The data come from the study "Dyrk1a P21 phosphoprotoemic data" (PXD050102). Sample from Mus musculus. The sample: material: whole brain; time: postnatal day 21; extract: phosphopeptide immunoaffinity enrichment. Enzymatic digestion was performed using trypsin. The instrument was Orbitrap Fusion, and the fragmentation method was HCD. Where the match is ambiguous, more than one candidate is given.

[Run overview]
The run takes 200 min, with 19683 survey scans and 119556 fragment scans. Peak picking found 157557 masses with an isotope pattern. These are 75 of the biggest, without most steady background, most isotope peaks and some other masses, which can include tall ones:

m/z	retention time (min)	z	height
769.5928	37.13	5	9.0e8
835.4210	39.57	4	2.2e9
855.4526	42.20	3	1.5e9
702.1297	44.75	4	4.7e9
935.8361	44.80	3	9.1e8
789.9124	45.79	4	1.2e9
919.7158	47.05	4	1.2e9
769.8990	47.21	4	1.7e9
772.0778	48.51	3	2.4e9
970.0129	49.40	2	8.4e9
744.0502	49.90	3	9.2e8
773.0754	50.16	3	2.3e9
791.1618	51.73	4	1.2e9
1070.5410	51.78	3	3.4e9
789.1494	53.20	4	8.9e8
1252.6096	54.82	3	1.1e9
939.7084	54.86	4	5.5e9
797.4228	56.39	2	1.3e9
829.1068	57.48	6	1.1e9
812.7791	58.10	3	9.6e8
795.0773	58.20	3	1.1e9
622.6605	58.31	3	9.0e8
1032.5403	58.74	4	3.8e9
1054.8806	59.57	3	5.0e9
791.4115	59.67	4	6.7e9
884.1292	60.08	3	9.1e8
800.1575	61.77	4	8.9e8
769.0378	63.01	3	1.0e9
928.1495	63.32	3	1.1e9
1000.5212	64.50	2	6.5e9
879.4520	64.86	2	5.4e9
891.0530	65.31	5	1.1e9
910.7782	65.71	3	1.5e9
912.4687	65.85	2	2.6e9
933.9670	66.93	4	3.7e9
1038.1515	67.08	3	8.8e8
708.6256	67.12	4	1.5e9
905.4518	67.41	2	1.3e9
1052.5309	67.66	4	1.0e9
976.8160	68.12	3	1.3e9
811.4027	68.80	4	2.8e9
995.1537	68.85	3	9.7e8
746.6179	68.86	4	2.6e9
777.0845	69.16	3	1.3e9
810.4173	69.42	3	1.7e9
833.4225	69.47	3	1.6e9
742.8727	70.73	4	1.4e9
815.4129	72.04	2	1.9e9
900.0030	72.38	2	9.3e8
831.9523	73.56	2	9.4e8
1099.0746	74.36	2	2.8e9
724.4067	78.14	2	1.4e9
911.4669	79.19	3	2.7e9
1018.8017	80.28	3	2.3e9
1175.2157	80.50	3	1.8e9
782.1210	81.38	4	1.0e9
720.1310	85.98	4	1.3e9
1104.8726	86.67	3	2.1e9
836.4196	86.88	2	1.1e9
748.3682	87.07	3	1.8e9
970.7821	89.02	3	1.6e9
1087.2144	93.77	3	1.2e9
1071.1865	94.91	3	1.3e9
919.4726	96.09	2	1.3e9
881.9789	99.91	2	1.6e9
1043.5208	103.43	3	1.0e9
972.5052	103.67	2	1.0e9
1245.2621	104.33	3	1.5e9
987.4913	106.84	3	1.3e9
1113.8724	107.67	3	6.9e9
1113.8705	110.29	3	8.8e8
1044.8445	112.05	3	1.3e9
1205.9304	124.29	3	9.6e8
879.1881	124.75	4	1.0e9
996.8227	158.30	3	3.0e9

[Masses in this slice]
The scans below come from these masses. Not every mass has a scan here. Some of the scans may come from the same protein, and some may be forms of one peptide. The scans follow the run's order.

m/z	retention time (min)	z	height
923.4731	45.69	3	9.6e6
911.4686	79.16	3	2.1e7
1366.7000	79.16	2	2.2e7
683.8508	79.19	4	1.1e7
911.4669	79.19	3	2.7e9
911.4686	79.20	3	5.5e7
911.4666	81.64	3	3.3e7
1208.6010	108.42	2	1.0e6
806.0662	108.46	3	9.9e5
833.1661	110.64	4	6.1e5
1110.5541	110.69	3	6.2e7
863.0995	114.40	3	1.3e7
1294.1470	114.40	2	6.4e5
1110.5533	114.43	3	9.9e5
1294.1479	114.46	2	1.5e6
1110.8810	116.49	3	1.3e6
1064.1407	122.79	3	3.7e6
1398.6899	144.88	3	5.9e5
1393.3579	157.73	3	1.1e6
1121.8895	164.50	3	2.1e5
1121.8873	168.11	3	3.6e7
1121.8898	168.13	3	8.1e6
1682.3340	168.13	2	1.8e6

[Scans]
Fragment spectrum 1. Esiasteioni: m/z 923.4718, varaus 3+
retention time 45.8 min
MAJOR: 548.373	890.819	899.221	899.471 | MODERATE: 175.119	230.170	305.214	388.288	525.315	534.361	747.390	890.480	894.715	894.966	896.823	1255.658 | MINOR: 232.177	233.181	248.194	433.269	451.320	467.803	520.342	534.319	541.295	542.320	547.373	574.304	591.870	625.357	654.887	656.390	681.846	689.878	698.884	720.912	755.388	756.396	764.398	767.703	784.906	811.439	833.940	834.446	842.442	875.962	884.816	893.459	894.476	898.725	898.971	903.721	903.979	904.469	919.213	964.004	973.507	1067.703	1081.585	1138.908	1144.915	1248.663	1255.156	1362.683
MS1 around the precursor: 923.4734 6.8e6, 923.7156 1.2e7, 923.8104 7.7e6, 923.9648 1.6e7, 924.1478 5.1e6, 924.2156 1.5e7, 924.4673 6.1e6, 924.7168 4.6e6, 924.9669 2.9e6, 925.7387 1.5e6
Peaks accounted for: p-H3PO4+++ at 890.819; whole tag at 305.214; y1 at 175.119; y9-H3PO4 at 1362.683; b6++ at 654.887; y6++ at 541.295; b14-H3PO4++ at 1248.663; y9-H3PO4++ at 681.846; y6 at 1081.585; y13+++ at 755.388
First choice: (tmtpro)-EAEEK(tmtpro)LPS(ph)DTEK(tmtpro)EDR, highly likely, 90%

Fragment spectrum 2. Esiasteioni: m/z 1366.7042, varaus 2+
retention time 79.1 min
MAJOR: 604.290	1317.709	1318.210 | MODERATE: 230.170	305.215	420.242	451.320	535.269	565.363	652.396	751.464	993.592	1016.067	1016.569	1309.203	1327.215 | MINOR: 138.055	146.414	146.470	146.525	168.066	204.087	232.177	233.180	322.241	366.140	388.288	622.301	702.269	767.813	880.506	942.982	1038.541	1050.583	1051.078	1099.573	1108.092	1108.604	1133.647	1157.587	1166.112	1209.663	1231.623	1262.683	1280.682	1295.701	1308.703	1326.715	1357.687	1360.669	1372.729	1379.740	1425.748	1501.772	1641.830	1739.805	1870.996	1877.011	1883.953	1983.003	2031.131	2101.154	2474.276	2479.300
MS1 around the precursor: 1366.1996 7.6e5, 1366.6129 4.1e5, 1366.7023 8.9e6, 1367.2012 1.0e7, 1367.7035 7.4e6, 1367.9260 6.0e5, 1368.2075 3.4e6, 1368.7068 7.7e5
Peaks accounted for: p-H3PO4++ 13C at 1318.210; p-H3PO4++ at 1317.709; b3-H3PO4 at 604.290; y3 at 652.396; b2 at 535.269; y1 at 451.320; y12++ 13C at 1016.569; y6 at 993.592; y4 at 751.464; whole tag at 305.215; b1 at 420.242; y2 at 565.363; y12++ at 1016.067; y9 at 1372.729; y12 at 2031.131; y13-H3PO4++ 13C at 1051.078; y5 at 880.506; b9-H3PO4 at 1641.830; b6-H3PO4 at 1262.683; y8 at 1209.663; y10 at 1501.772; y13-H3PO4++ at 1050.583; int(PK(tmtpro)EYTD) at 1038.541; b11-H3PO4 at 1883.953; b5-H3PO4 at 1133.647; b6 at 1360.669; y14-H3PO4++ at 1108.092; b3 at 702.269; b5 at 1231.623; p-H2O++ at 1357.687; y13++ at 1099.573; b9 at 1739.805; b7-H3PO4 at 1425.748
First choice: (tmtpro)-DDS(ph)PK(tmtpro)EYTDLEVSNK(tmtpro), almost certain, 99%

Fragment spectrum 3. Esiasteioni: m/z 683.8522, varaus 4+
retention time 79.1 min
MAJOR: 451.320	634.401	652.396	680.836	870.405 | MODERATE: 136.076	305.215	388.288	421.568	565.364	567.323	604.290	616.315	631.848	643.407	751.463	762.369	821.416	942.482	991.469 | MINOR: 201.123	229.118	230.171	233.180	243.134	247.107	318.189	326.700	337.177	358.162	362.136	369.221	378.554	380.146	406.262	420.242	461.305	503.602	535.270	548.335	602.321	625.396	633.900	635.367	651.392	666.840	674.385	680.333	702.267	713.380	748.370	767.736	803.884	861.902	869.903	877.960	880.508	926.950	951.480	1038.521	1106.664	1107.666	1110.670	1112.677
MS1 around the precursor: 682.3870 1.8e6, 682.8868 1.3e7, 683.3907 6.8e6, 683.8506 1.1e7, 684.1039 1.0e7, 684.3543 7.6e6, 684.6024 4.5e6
The same neutral mass as scan 2, in a different charge state and at about the same time. The peaks in common include scan 2's b1, b2, b3, y1, y2, y3, y4 and y5.
Peaks accounted for: y3 at 652.396; b6++ at 680.836; y1 at 451.320; b9++ at 870.405; y2 at 565.364; imm. Y at 136.076; b9-H3PO4++ at 821.416; b5++ at 616.315; b6-H3PO4++ at 631.848; b3-H3PO4 at 604.290; whole tag at 305.215; b11++ at 991.469; y4 at 751.463; b7++ at 762.369; b5-H3PO4++ at 567.323; b11-H3PO4++ at 942.482; int(DL-CO) at 201.123; b2 at 535.270; b10++ at 926.950; b7-H3PO4++ at 713.380; y2-NH3 at 548.335; b10-H3PO4++ at 877.960; b8-H2O++ at 803.884; int(YTD) at 380.146; y3-NH3 at 635.367; int(DL) at 229.118; b1 at 420.242; int(YTD-H2O) at 362.136; int(LE) at 243.134; y5 at 880.508; b3 at 702.267; y3-NH3++ at 318.189; y3++ at 326.700; int(DLE) at 358.162
First choice: (tmtpro)-DDS(ph)PK(tmtpro)EYTDLEVSNK(tmtpro), almost certain, 99%

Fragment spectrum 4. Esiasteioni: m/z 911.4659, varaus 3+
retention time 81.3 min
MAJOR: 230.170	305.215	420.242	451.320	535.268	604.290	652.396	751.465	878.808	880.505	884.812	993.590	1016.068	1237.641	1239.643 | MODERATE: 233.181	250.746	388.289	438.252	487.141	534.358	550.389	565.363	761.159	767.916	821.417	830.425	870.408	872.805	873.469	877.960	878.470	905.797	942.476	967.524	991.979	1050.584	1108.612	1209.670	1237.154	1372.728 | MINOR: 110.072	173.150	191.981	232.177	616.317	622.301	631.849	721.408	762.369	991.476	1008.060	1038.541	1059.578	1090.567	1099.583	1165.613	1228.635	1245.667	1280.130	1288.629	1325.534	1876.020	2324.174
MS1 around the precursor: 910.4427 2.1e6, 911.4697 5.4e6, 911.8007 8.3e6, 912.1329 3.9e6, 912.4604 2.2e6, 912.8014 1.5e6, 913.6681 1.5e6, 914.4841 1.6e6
The same neutral mass as scan 3, at another charge, but 2 min later. Recurring here: that scan's b7++, b9++, b11++, y1, y2, y3, y4 and y5.
Peaks accounted for: p-H3PO4+++ at 878.808; b3-H3PO4 at 604.290; b2 at 535.268; y3 at 652.396; b1 at 420.242; y12++ at 1016.068; y1 at 451.320; y4 at 751.465; y6 at 993.590; whole tag at 305.215; y5 at 880.505; b9-H3PO4++ at 821.417; y2 at 565.363; y7 at 1108.612; b11-H3PO4++ at 942.476; y13-H3PO4++ at 1050.584; b9++ at 870.408; y8 at 1209.670; b11++ 13C at 991.979; b10-H3PO4++ 13C at 878.470; y9 at 1372.728; p-NH3+++ at 905.797; b10-H3PO4++ at 877.960; b11++ at 991.476; b5++ at 616.317; y13-H2O++ at 1090.567; b6-H3PO4++ at 631.849; int(PK(tmtpro)EYTD) at 1038.541; b7++ at 762.369
First choice: (tmtpro)-DDS(ph)PK(tmtpro)EYTDLEVSNK(tmtpro), almost certain, 99%

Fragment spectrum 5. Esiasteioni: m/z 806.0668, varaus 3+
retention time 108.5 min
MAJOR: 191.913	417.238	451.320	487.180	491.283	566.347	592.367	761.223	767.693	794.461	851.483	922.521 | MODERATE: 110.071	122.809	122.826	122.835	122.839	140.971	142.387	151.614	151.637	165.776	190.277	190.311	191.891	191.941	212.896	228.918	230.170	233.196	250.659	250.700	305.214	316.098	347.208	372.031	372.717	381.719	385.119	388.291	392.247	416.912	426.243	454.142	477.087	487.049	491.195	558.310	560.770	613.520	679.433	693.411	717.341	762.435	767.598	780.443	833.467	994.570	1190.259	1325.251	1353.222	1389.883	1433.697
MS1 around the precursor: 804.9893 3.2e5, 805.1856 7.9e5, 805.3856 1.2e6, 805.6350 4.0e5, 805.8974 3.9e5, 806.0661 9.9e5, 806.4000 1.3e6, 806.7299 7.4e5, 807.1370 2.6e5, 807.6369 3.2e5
Peaks accounted for: y1 at 451.320; b7 at 922.521; y2 at 566.347; y4 at 794.461; b6 at 851.483; b3 at 592.367; y3 at 679.433; b5-H2O at 762.435; b6-H2O at 833.467; b5 at 780.443; whole tag at 305.214; b1 at 392.247; b4 at 693.411; y6 at 994.570
First choice: (tmtpro)-SSITSAASS(ph)MDSLDIDK(tmtpro), more likely than not, 65%; else (tmtpro)-SSITSAAS(ph)SMDSLDIDK(tmtpro), less likely, 30%
The peaks do not settle the modification site.

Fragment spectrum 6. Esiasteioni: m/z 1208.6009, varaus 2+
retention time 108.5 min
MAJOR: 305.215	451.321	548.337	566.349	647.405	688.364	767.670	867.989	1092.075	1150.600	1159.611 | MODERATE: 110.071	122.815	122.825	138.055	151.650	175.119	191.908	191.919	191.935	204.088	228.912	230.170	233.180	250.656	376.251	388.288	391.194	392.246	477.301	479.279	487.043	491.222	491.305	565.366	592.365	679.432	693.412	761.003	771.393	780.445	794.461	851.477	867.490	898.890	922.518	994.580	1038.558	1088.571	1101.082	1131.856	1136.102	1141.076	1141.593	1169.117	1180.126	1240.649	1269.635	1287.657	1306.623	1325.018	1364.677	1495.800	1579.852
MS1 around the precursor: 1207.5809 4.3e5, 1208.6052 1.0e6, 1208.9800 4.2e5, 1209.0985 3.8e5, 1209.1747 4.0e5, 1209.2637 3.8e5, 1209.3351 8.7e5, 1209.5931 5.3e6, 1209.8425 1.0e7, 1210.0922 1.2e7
Peaks accounted for: y1 at 451.321; p-H3PO4++ at 1159.611; y2-H2O at 548.337; whole tag at 305.215; y2 at 566.349; b6 at 851.477; y3 at 679.432; b7 at 922.518; y6 at 994.580; b1 at 392.246; b3 at 592.365; b4 at 693.412; b5 at 780.445; y4 at 794.461; b2 at 479.279; y8 at 1240.649
First choice: (tmtpro)-SSITSAAS(ph)SMDSLDIDK(tmtpro), about even, 50%; else (tmtpro)-SSITSAASS(ph)MDSLDIDK(tmtpro), about even, 45%
The peaks do not settle the modification site.

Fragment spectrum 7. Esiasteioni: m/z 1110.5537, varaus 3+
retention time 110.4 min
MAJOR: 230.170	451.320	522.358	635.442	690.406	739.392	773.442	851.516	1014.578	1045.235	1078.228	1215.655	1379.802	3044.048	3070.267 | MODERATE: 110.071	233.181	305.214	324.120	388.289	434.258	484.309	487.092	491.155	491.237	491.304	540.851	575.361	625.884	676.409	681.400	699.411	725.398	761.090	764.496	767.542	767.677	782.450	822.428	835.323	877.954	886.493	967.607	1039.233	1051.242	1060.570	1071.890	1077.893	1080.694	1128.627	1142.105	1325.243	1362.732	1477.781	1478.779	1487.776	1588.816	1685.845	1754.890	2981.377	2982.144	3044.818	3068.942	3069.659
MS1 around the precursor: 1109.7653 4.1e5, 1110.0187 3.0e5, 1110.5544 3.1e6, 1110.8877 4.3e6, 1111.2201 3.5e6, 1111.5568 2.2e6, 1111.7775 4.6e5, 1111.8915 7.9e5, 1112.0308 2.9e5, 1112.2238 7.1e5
Peaks accounted for: y1 at 451.320; b7-H3PO4++ at 690.406; y2 at 522.358; y5 at 851.516; b7-H3PO4 at 1379.802; y3 at 635.442; b7++ at 739.392; p-H3PO4+++ 13C at 1078.228; y8 at 1215.655; y6 at 1014.578; b5-H3PO4++ at 575.361; y11 at 1588.816; b9-H3PO4++ at 822.428; b6-H3PO4++ at 625.884; b4++ at 540.851; y13-H3PO4 at 1754.890; whole tag at 305.214; b1 at 434.258; y7 at 1128.627; p-H3PO4+++ at 1077.893; b4 at 1080.694; y13-H3PO4++ at 877.954; int(EPS(ph)P) at 491.155; y9 at 1362.732; b7 13C at 1478.779; b3 at 967.607; b7 at 1477.781; b3++ at 484.309
First choice: (tmtpro)-ETK(tmtpro)LS(ph)TEPS(ph)PEFSNYSEIAK(tmtpro), almost certain, 98%

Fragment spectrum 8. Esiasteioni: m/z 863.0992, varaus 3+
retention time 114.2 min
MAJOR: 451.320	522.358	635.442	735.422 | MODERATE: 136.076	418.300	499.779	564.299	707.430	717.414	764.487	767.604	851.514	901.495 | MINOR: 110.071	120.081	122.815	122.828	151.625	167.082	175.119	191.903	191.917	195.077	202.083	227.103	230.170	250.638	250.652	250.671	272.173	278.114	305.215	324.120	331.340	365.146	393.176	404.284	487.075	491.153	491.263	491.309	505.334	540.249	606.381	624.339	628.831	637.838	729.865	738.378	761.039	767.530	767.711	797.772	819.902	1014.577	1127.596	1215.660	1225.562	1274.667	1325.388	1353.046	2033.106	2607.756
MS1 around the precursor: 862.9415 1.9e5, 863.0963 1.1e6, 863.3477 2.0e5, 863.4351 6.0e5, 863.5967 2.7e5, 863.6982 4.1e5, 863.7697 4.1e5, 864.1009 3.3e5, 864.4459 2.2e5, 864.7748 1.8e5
Compared with scan 7, this peptide measures about 742.36 Da lighter. Recurring here: that scan's y1, y2, y3, y5, y6 and y8. Moved by the same mass: that scan's b7 to 735.422 (b4 here).
Peaks accounted for: b4 at 735.422; y2 at 522.358; y1 at 451.320; y3 at 635.442; y5 at 851.514; b6-H3PO4 at 901.495; y4 at 764.487; a4 at 707.430; b1 at 418.300; imm. Y at 136.076; b4-H2O at 717.414; int(EPS(ph)P) at 491.153; whole tag at 305.215; imm. F at 120.081; int(SN) at 202.083; y6 at 1014.577; int(EP) at 227.103; b3 at 606.381; b8-H3PO4 at 1127.596; int(SNY) at 365.146; b2 at 505.334; y8 at 1215.660; b8 at 1225.562; int(NY) at 278.114; b9-H3PO4 at 1274.667
First choice: (tmtpro)-LSTEPS(ph)PEFSNYSEIAK(tmtpro), almost certain, 99%

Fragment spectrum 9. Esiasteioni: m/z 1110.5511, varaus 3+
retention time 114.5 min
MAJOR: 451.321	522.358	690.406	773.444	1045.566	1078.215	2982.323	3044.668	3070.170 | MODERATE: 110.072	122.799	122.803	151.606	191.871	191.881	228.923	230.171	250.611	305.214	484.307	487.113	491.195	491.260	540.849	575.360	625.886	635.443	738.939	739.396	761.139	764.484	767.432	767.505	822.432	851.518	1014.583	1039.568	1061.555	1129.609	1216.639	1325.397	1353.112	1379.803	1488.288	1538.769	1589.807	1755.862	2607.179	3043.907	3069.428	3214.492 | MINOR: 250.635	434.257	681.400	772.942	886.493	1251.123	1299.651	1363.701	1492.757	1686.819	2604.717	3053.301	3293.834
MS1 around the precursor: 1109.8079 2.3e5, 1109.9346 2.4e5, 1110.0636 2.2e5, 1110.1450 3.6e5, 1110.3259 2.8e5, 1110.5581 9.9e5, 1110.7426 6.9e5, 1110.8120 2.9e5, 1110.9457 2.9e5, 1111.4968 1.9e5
Same precursor as scan 7, but 4 min later. The peaks in common include that scan's b3++, b4++, b7++, y1, y2, y3, y5 and y6.
Peaks accounted for: b7-H3PO4++ at 690.406; y1 at 451.321; y2 at 522.358; b7-H3PO4 at 1379.803; y3 at 635.443; y5 at 851.518; b7++ at 739.396; y6 at 1014.583; y4 at 764.484; b5-H3PO4++ at 575.360; b9-H3PO4++ at 822.432; b6-H3PO4++ at 625.886; whole tag at 305.214; b3++ at 484.307; b4++ at 540.849; b8-H3PO4++ at 738.939; b1 at 434.257
First choice: (tmtpro)-ETK(tmtpro)LS(ph)TEPS(ph)PEFSNYSEIAK(tmtpro), highly likely, 95%

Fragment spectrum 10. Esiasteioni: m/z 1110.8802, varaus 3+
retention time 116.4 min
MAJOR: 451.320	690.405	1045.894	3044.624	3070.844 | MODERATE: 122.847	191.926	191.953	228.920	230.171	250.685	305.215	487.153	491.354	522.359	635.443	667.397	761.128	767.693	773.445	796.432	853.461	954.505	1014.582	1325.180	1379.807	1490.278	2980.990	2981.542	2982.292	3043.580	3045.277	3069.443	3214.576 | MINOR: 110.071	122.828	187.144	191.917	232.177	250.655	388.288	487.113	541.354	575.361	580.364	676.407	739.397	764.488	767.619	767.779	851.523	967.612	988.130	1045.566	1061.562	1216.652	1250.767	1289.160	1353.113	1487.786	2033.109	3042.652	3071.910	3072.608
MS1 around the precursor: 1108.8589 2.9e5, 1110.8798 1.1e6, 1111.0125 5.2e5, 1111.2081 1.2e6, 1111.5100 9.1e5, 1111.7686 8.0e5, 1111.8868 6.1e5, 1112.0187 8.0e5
Against scan 7, the neutral mass is about 0.98 Da heavier. Shared peaks include scan 7's b3, b7++, y1, y2, y3, y5 and y6. Moved by the same mass: that scan's y8 to 1216.652.
Peaks accounted for: y1 at 451.320; b7-H3PO4++ at 690.405; y2 at 522.359; b7-H3PO4 at 1379.807; y3 at 635.443; whole tag at 305.215; y6 at 1014.582; b5-H3PO4++ at 575.361; y5 at 851.523; b3 at 967.612; b7++ at 739.397; y4 at 764.488; b6-H3PO4 at 1250.767; y8 at 1216.652
First choice: (tmtpro)-ETK(tmtpro)LS(ph)TEPS(ph)PEFSN(deam)YSEIAK(tmtpro), more likely than not, 75%; else (tmtpro)-ETK(tmtpro)LS(ph)TEPS(ph)PEFSNYSEIAK(tmtpro) with an M+1 precursor, less likely, 10%
The 1 Da shift has two readings: isotope or deamidation.

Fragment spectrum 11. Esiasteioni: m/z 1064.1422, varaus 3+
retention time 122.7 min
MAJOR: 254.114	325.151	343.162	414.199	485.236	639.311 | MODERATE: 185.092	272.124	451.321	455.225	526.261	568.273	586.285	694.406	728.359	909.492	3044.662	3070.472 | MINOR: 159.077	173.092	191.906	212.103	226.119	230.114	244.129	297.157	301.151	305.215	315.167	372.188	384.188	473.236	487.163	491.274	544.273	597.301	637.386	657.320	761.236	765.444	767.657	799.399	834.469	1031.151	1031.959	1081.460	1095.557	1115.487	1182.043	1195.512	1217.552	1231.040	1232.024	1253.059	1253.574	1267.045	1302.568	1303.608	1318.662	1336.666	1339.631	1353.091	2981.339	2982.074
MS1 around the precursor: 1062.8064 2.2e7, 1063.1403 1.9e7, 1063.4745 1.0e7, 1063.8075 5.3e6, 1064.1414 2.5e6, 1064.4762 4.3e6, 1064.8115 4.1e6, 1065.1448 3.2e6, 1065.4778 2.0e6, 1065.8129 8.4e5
Peaks accounted for: nothing assigned
First choice: unassigned

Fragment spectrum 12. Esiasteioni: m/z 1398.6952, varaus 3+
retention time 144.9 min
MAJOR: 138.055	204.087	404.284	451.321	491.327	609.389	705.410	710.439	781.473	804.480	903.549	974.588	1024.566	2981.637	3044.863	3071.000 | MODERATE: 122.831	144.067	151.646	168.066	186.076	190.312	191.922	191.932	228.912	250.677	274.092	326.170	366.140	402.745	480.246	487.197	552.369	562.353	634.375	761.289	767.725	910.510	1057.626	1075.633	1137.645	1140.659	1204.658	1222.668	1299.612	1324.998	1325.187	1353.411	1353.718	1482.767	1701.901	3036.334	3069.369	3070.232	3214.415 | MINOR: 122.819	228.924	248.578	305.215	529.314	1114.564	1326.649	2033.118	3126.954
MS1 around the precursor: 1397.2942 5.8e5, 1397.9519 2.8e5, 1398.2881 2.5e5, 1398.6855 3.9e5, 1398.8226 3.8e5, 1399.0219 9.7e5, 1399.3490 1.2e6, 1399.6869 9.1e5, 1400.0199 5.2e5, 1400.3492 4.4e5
Peaks accounted for: b6 at 903.549; b5 at 804.480; y3 at 609.389; b7 at 974.588; y1 at 451.321; y7 at 1024.566; y4 at 710.439; y5 at 781.473; b4 at 705.410; b1 at 404.284; b8 at 1075.633; b9-H2O at 1204.658; b8-H2O at 1057.626; b9 at 1222.668; y8 at 1137.645; y10 at 1353.718; b14-H3PO4 at 1701.901; b3 at 634.375; y6 at 910.510; y11 at 1482.767; y2 at 552.369; int(PDL) at 326.170; whole tag at 305.215
First choice: (tmtpro)-VTEAVVATM(ox)PEGLT(ph)PDLVQEAC(cam)ESELNEATGTK(tmtpro), almost certain, 99%

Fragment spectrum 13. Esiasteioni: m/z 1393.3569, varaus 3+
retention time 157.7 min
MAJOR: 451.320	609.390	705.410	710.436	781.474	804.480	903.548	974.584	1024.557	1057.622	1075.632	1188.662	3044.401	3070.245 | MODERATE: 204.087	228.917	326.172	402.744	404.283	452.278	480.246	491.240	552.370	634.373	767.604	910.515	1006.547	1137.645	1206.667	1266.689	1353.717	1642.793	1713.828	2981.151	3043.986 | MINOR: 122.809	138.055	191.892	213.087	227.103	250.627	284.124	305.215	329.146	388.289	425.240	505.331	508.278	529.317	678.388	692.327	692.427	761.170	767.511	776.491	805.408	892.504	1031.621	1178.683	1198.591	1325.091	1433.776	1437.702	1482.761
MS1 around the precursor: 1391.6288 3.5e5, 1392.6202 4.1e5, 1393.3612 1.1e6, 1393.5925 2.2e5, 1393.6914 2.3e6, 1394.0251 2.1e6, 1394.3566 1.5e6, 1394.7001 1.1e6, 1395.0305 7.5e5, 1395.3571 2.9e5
Relative to scan 12, the neutral mass is about 16.01 Da lighter. Recurring here: scan 12's y3, y4, y5, y6, y7, y8, y10 and y11. Shifted by that mass: that scan's b9 to 1206.667.
Peaks accounted for: b5 at 804.480; b6 at 903.548; b7 at 974.584; b8-H2O at 1057.622; y3 at 609.390; y1 at 451.320; y4 at 710.436; b8 at 1075.632; b4 at 705.410; b9-H2O at 1188.662; y7 at 1024.557; y5 at 781.474; y8 at 1137.645; y10 at 1353.717; b1 at 404.283; b3 at 634.373; y6 at 910.515; y12 at 1642.793; b9 at 1206.667; y13 at 1713.828; y2 at 552.370; y7-H2O at 1006.547; int(PDL) at 326.172; y9 at 1266.689; int(PE) at 227.103; int(PEG) at 284.124; whole tag at 305.215; int(PD) at 213.087; y6-H2O at 892.504; y11 at 1482.761; int(QEA) at 329.146; int(PDLV) at 425.240; a9 at 1178.683; y24-H3PO4++ at 1437.702; b2 at 505.331; y4-H2O at 692.427
First choice: (tmtpro)-VTEAVVATMPEGLT(ph)PDLVQEAC(cam)ESELNEATGTK(tmtpro), almost certain, 99%

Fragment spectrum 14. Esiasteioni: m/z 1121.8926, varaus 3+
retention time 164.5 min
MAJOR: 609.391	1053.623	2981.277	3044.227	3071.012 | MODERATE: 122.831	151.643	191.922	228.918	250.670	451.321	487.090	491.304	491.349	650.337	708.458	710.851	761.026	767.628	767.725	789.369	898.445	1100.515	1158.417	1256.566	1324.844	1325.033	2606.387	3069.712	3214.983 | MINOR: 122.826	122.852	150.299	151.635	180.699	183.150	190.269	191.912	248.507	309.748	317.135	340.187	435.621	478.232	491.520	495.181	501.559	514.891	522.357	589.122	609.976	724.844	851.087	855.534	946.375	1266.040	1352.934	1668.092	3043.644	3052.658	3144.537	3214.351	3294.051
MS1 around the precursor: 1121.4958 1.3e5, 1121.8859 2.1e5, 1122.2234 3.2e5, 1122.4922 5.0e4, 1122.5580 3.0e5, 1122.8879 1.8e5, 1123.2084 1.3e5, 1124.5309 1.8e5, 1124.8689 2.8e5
Peaks accounted for: y7 at 1053.623; y3 at 609.391; b7 at 1100.515; b9-H3PO4 at 1256.566; y1 at 451.321; b5 at 898.445; y4 at 708.458; b3 at 650.337; int(PIE) at 340.187; y5 at 855.534; y2 at 522.357
First choice: (tmtpro)-ESETFSDSS(ph)PIEIIDEFPTFVSAK(tmtpro), more likely than not, 65%; else (tmtpro)-ESETFSDS(ph)SPIEIIDEFPTFVSAK(tmtpro), less likely, 25%
The peaks do not settle the modification site.

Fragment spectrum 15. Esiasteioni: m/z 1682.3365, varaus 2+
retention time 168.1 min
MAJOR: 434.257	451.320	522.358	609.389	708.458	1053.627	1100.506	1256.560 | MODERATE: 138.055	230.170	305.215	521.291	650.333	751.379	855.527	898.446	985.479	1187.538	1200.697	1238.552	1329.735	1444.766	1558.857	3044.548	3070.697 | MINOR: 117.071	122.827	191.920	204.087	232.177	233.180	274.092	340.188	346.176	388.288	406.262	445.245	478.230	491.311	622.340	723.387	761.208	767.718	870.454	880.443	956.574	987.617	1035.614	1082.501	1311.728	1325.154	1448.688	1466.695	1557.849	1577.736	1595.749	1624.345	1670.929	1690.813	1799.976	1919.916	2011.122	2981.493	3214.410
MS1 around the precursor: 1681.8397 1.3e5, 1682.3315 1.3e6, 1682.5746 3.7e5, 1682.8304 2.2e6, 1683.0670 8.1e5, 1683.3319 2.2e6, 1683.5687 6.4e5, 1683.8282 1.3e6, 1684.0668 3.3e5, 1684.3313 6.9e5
Peaks accounted for: y7 at 1053.627; y3 at 609.389; b7 at 1100.506; y1 at 451.320; b9-H3PO4 at 1256.560; b1 at 434.257; y4 at 708.458; y2 at 522.358; b5 at 898.446; y8 at 1200.697; b3 at 650.333; y5 at 855.527; b4 at 751.379; y10 at 1444.766; b8 at 1187.538; whole tag at 305.215; b2 at 521.291; y9 at 1329.735; y11 13C at 1558.857; b6 at 985.479; a5 at 870.454; b5-H2O at 880.443; y7-H2O at 1035.614; y11 at 1557.849; b7-H2O at 1082.501; y6 at 956.574; y12 at 1670.929; a3 at 622.340; int(FPT) at 346.176; a1 at 406.262; y9-H2O at 1311.728; b11-H3PO4 at 1466.695; b12-H3PO4 at 1595.749; a4 at 723.387; int(PIE) at 340.188; int(PTFV) at 445.245; y13 at 1799.976
First choice: (tmtpro)-ESETFSDSS(ph)PIEIIDEFPTFVSAK(tmtpro), almost certain, 98%

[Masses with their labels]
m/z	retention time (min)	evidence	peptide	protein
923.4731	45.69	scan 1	(tmtpro)-EAEEK(tmtpro)LPS(ph)DTEK(tmtpro)EDR	Rtn4
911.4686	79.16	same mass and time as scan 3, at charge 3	(tmtpro)-DDS(ph)PK(tmtpro)EYTDLEVSNK(tmtpro)	Rtn4
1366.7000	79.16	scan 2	(tmtpro)-DDS(ph)PK(tmtpro)EYTDLEVSNK(tmtpro)	Rtn4
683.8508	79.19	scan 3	(tmtpro)-DDS(ph)PK(tmtpro)EYTDLEVSNK(tmtpro)	Rtn4
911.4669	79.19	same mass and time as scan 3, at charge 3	(tmtpro)-DDS(ph)PK(tmtpro)EYTDLEVSNK(tmtpro)	Rtn4
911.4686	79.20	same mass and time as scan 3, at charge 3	(tmtpro)-DDS(ph)PK(tmtpro)EYTDLEVSNK(tmtpro)	Rtn4
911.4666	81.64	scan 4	(tmtpro)-DDS(ph)PK(tmtpro)EYTDLEVSNK(tmtpro)	Rtn4
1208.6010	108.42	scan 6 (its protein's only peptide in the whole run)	(tmtpro)-SSITSAAS(ph)SMDSLDIDK(tmtpro) (site uncertain)	Raph1 (rests on one peptide)
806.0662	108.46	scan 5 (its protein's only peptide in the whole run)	(tmtpro)-SSITSAASS(ph)MDSLDIDK(tmtpro) (site uncertain)	Raph1 (rests on one peptide)
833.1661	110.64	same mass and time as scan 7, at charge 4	(tmtpro)-ETK(tmtpro)LS(ph)TEPS(ph)PEFSNYSEIAK(tmtpro)	Rtn4
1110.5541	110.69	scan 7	(tmtpro)-ETK(tmtpro)LS(ph)TEPS(ph)PEFSNYSEIAK(tmtpro)	Rtn4
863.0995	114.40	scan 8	(tmtpro)-LSTEPS(ph)PEFSNYSEIAK(tmtpro)	Rtn4
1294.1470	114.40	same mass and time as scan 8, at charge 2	(tmtpro)-LSTEPS(ph)PEFSNYSEIAK(tmtpro)	Rtn4
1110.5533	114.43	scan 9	(tmtpro)-ETK(tmtpro)LS(ph)TEPS(ph)PEFSNYSEIAK(tmtpro)	Rtn4
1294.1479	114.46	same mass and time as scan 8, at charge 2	(tmtpro)-LSTEPS(ph)PEFSNYSEIAK(tmtpro)	Rtn4
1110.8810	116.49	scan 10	(tmtpro)-ETK(tmtpro)LS(ph)TEPS(ph)PEFSN(deam)YSEIAK(tmtpro) (uncertain)	Rtn4
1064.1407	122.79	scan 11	unassigned	-
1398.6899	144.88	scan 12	(tmtpro)-VTEAVVATM(ox)PEGLT(ph)PDLVQEAC(cam)ESELNEATGTK(tmtpro)	Rtn4
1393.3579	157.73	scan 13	(tmtpro)-VTEAVVATMPEGLT(ph)PDLVQEAC(cam)ESELNEATGTK(tmtpro)	Rtn4
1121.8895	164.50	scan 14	(tmtpro)-ESETFSDSS(ph)PIEIIDEFPTFVSAK(tmtpro) (site uncertain)	Rtn4
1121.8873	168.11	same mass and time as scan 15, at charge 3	(tmtpro)-ESETFSDSS(ph)PIEIIDEFPTFVSAK(tmtpro)	Rtn4
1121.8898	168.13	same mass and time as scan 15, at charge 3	(tmtpro)-ESETFSDSS(ph)PIEIIDEFPTFVSAK(tmtpro)	Rtn4
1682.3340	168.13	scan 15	(tmtpro)-ESETFSDSS(ph)PIEIIDEFPTFVSAK(tmtpro)	Rtn4

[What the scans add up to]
- Scans 1, 2, 3, 4, 7, 8, 9, 10, 12, 13, 14 and 15: 6 peptides of Reticulon-4 (Rtn4, Q99P72). These scans cover residues 516-548, 682-701, 831-869 and 946-960 of its 1162 residues.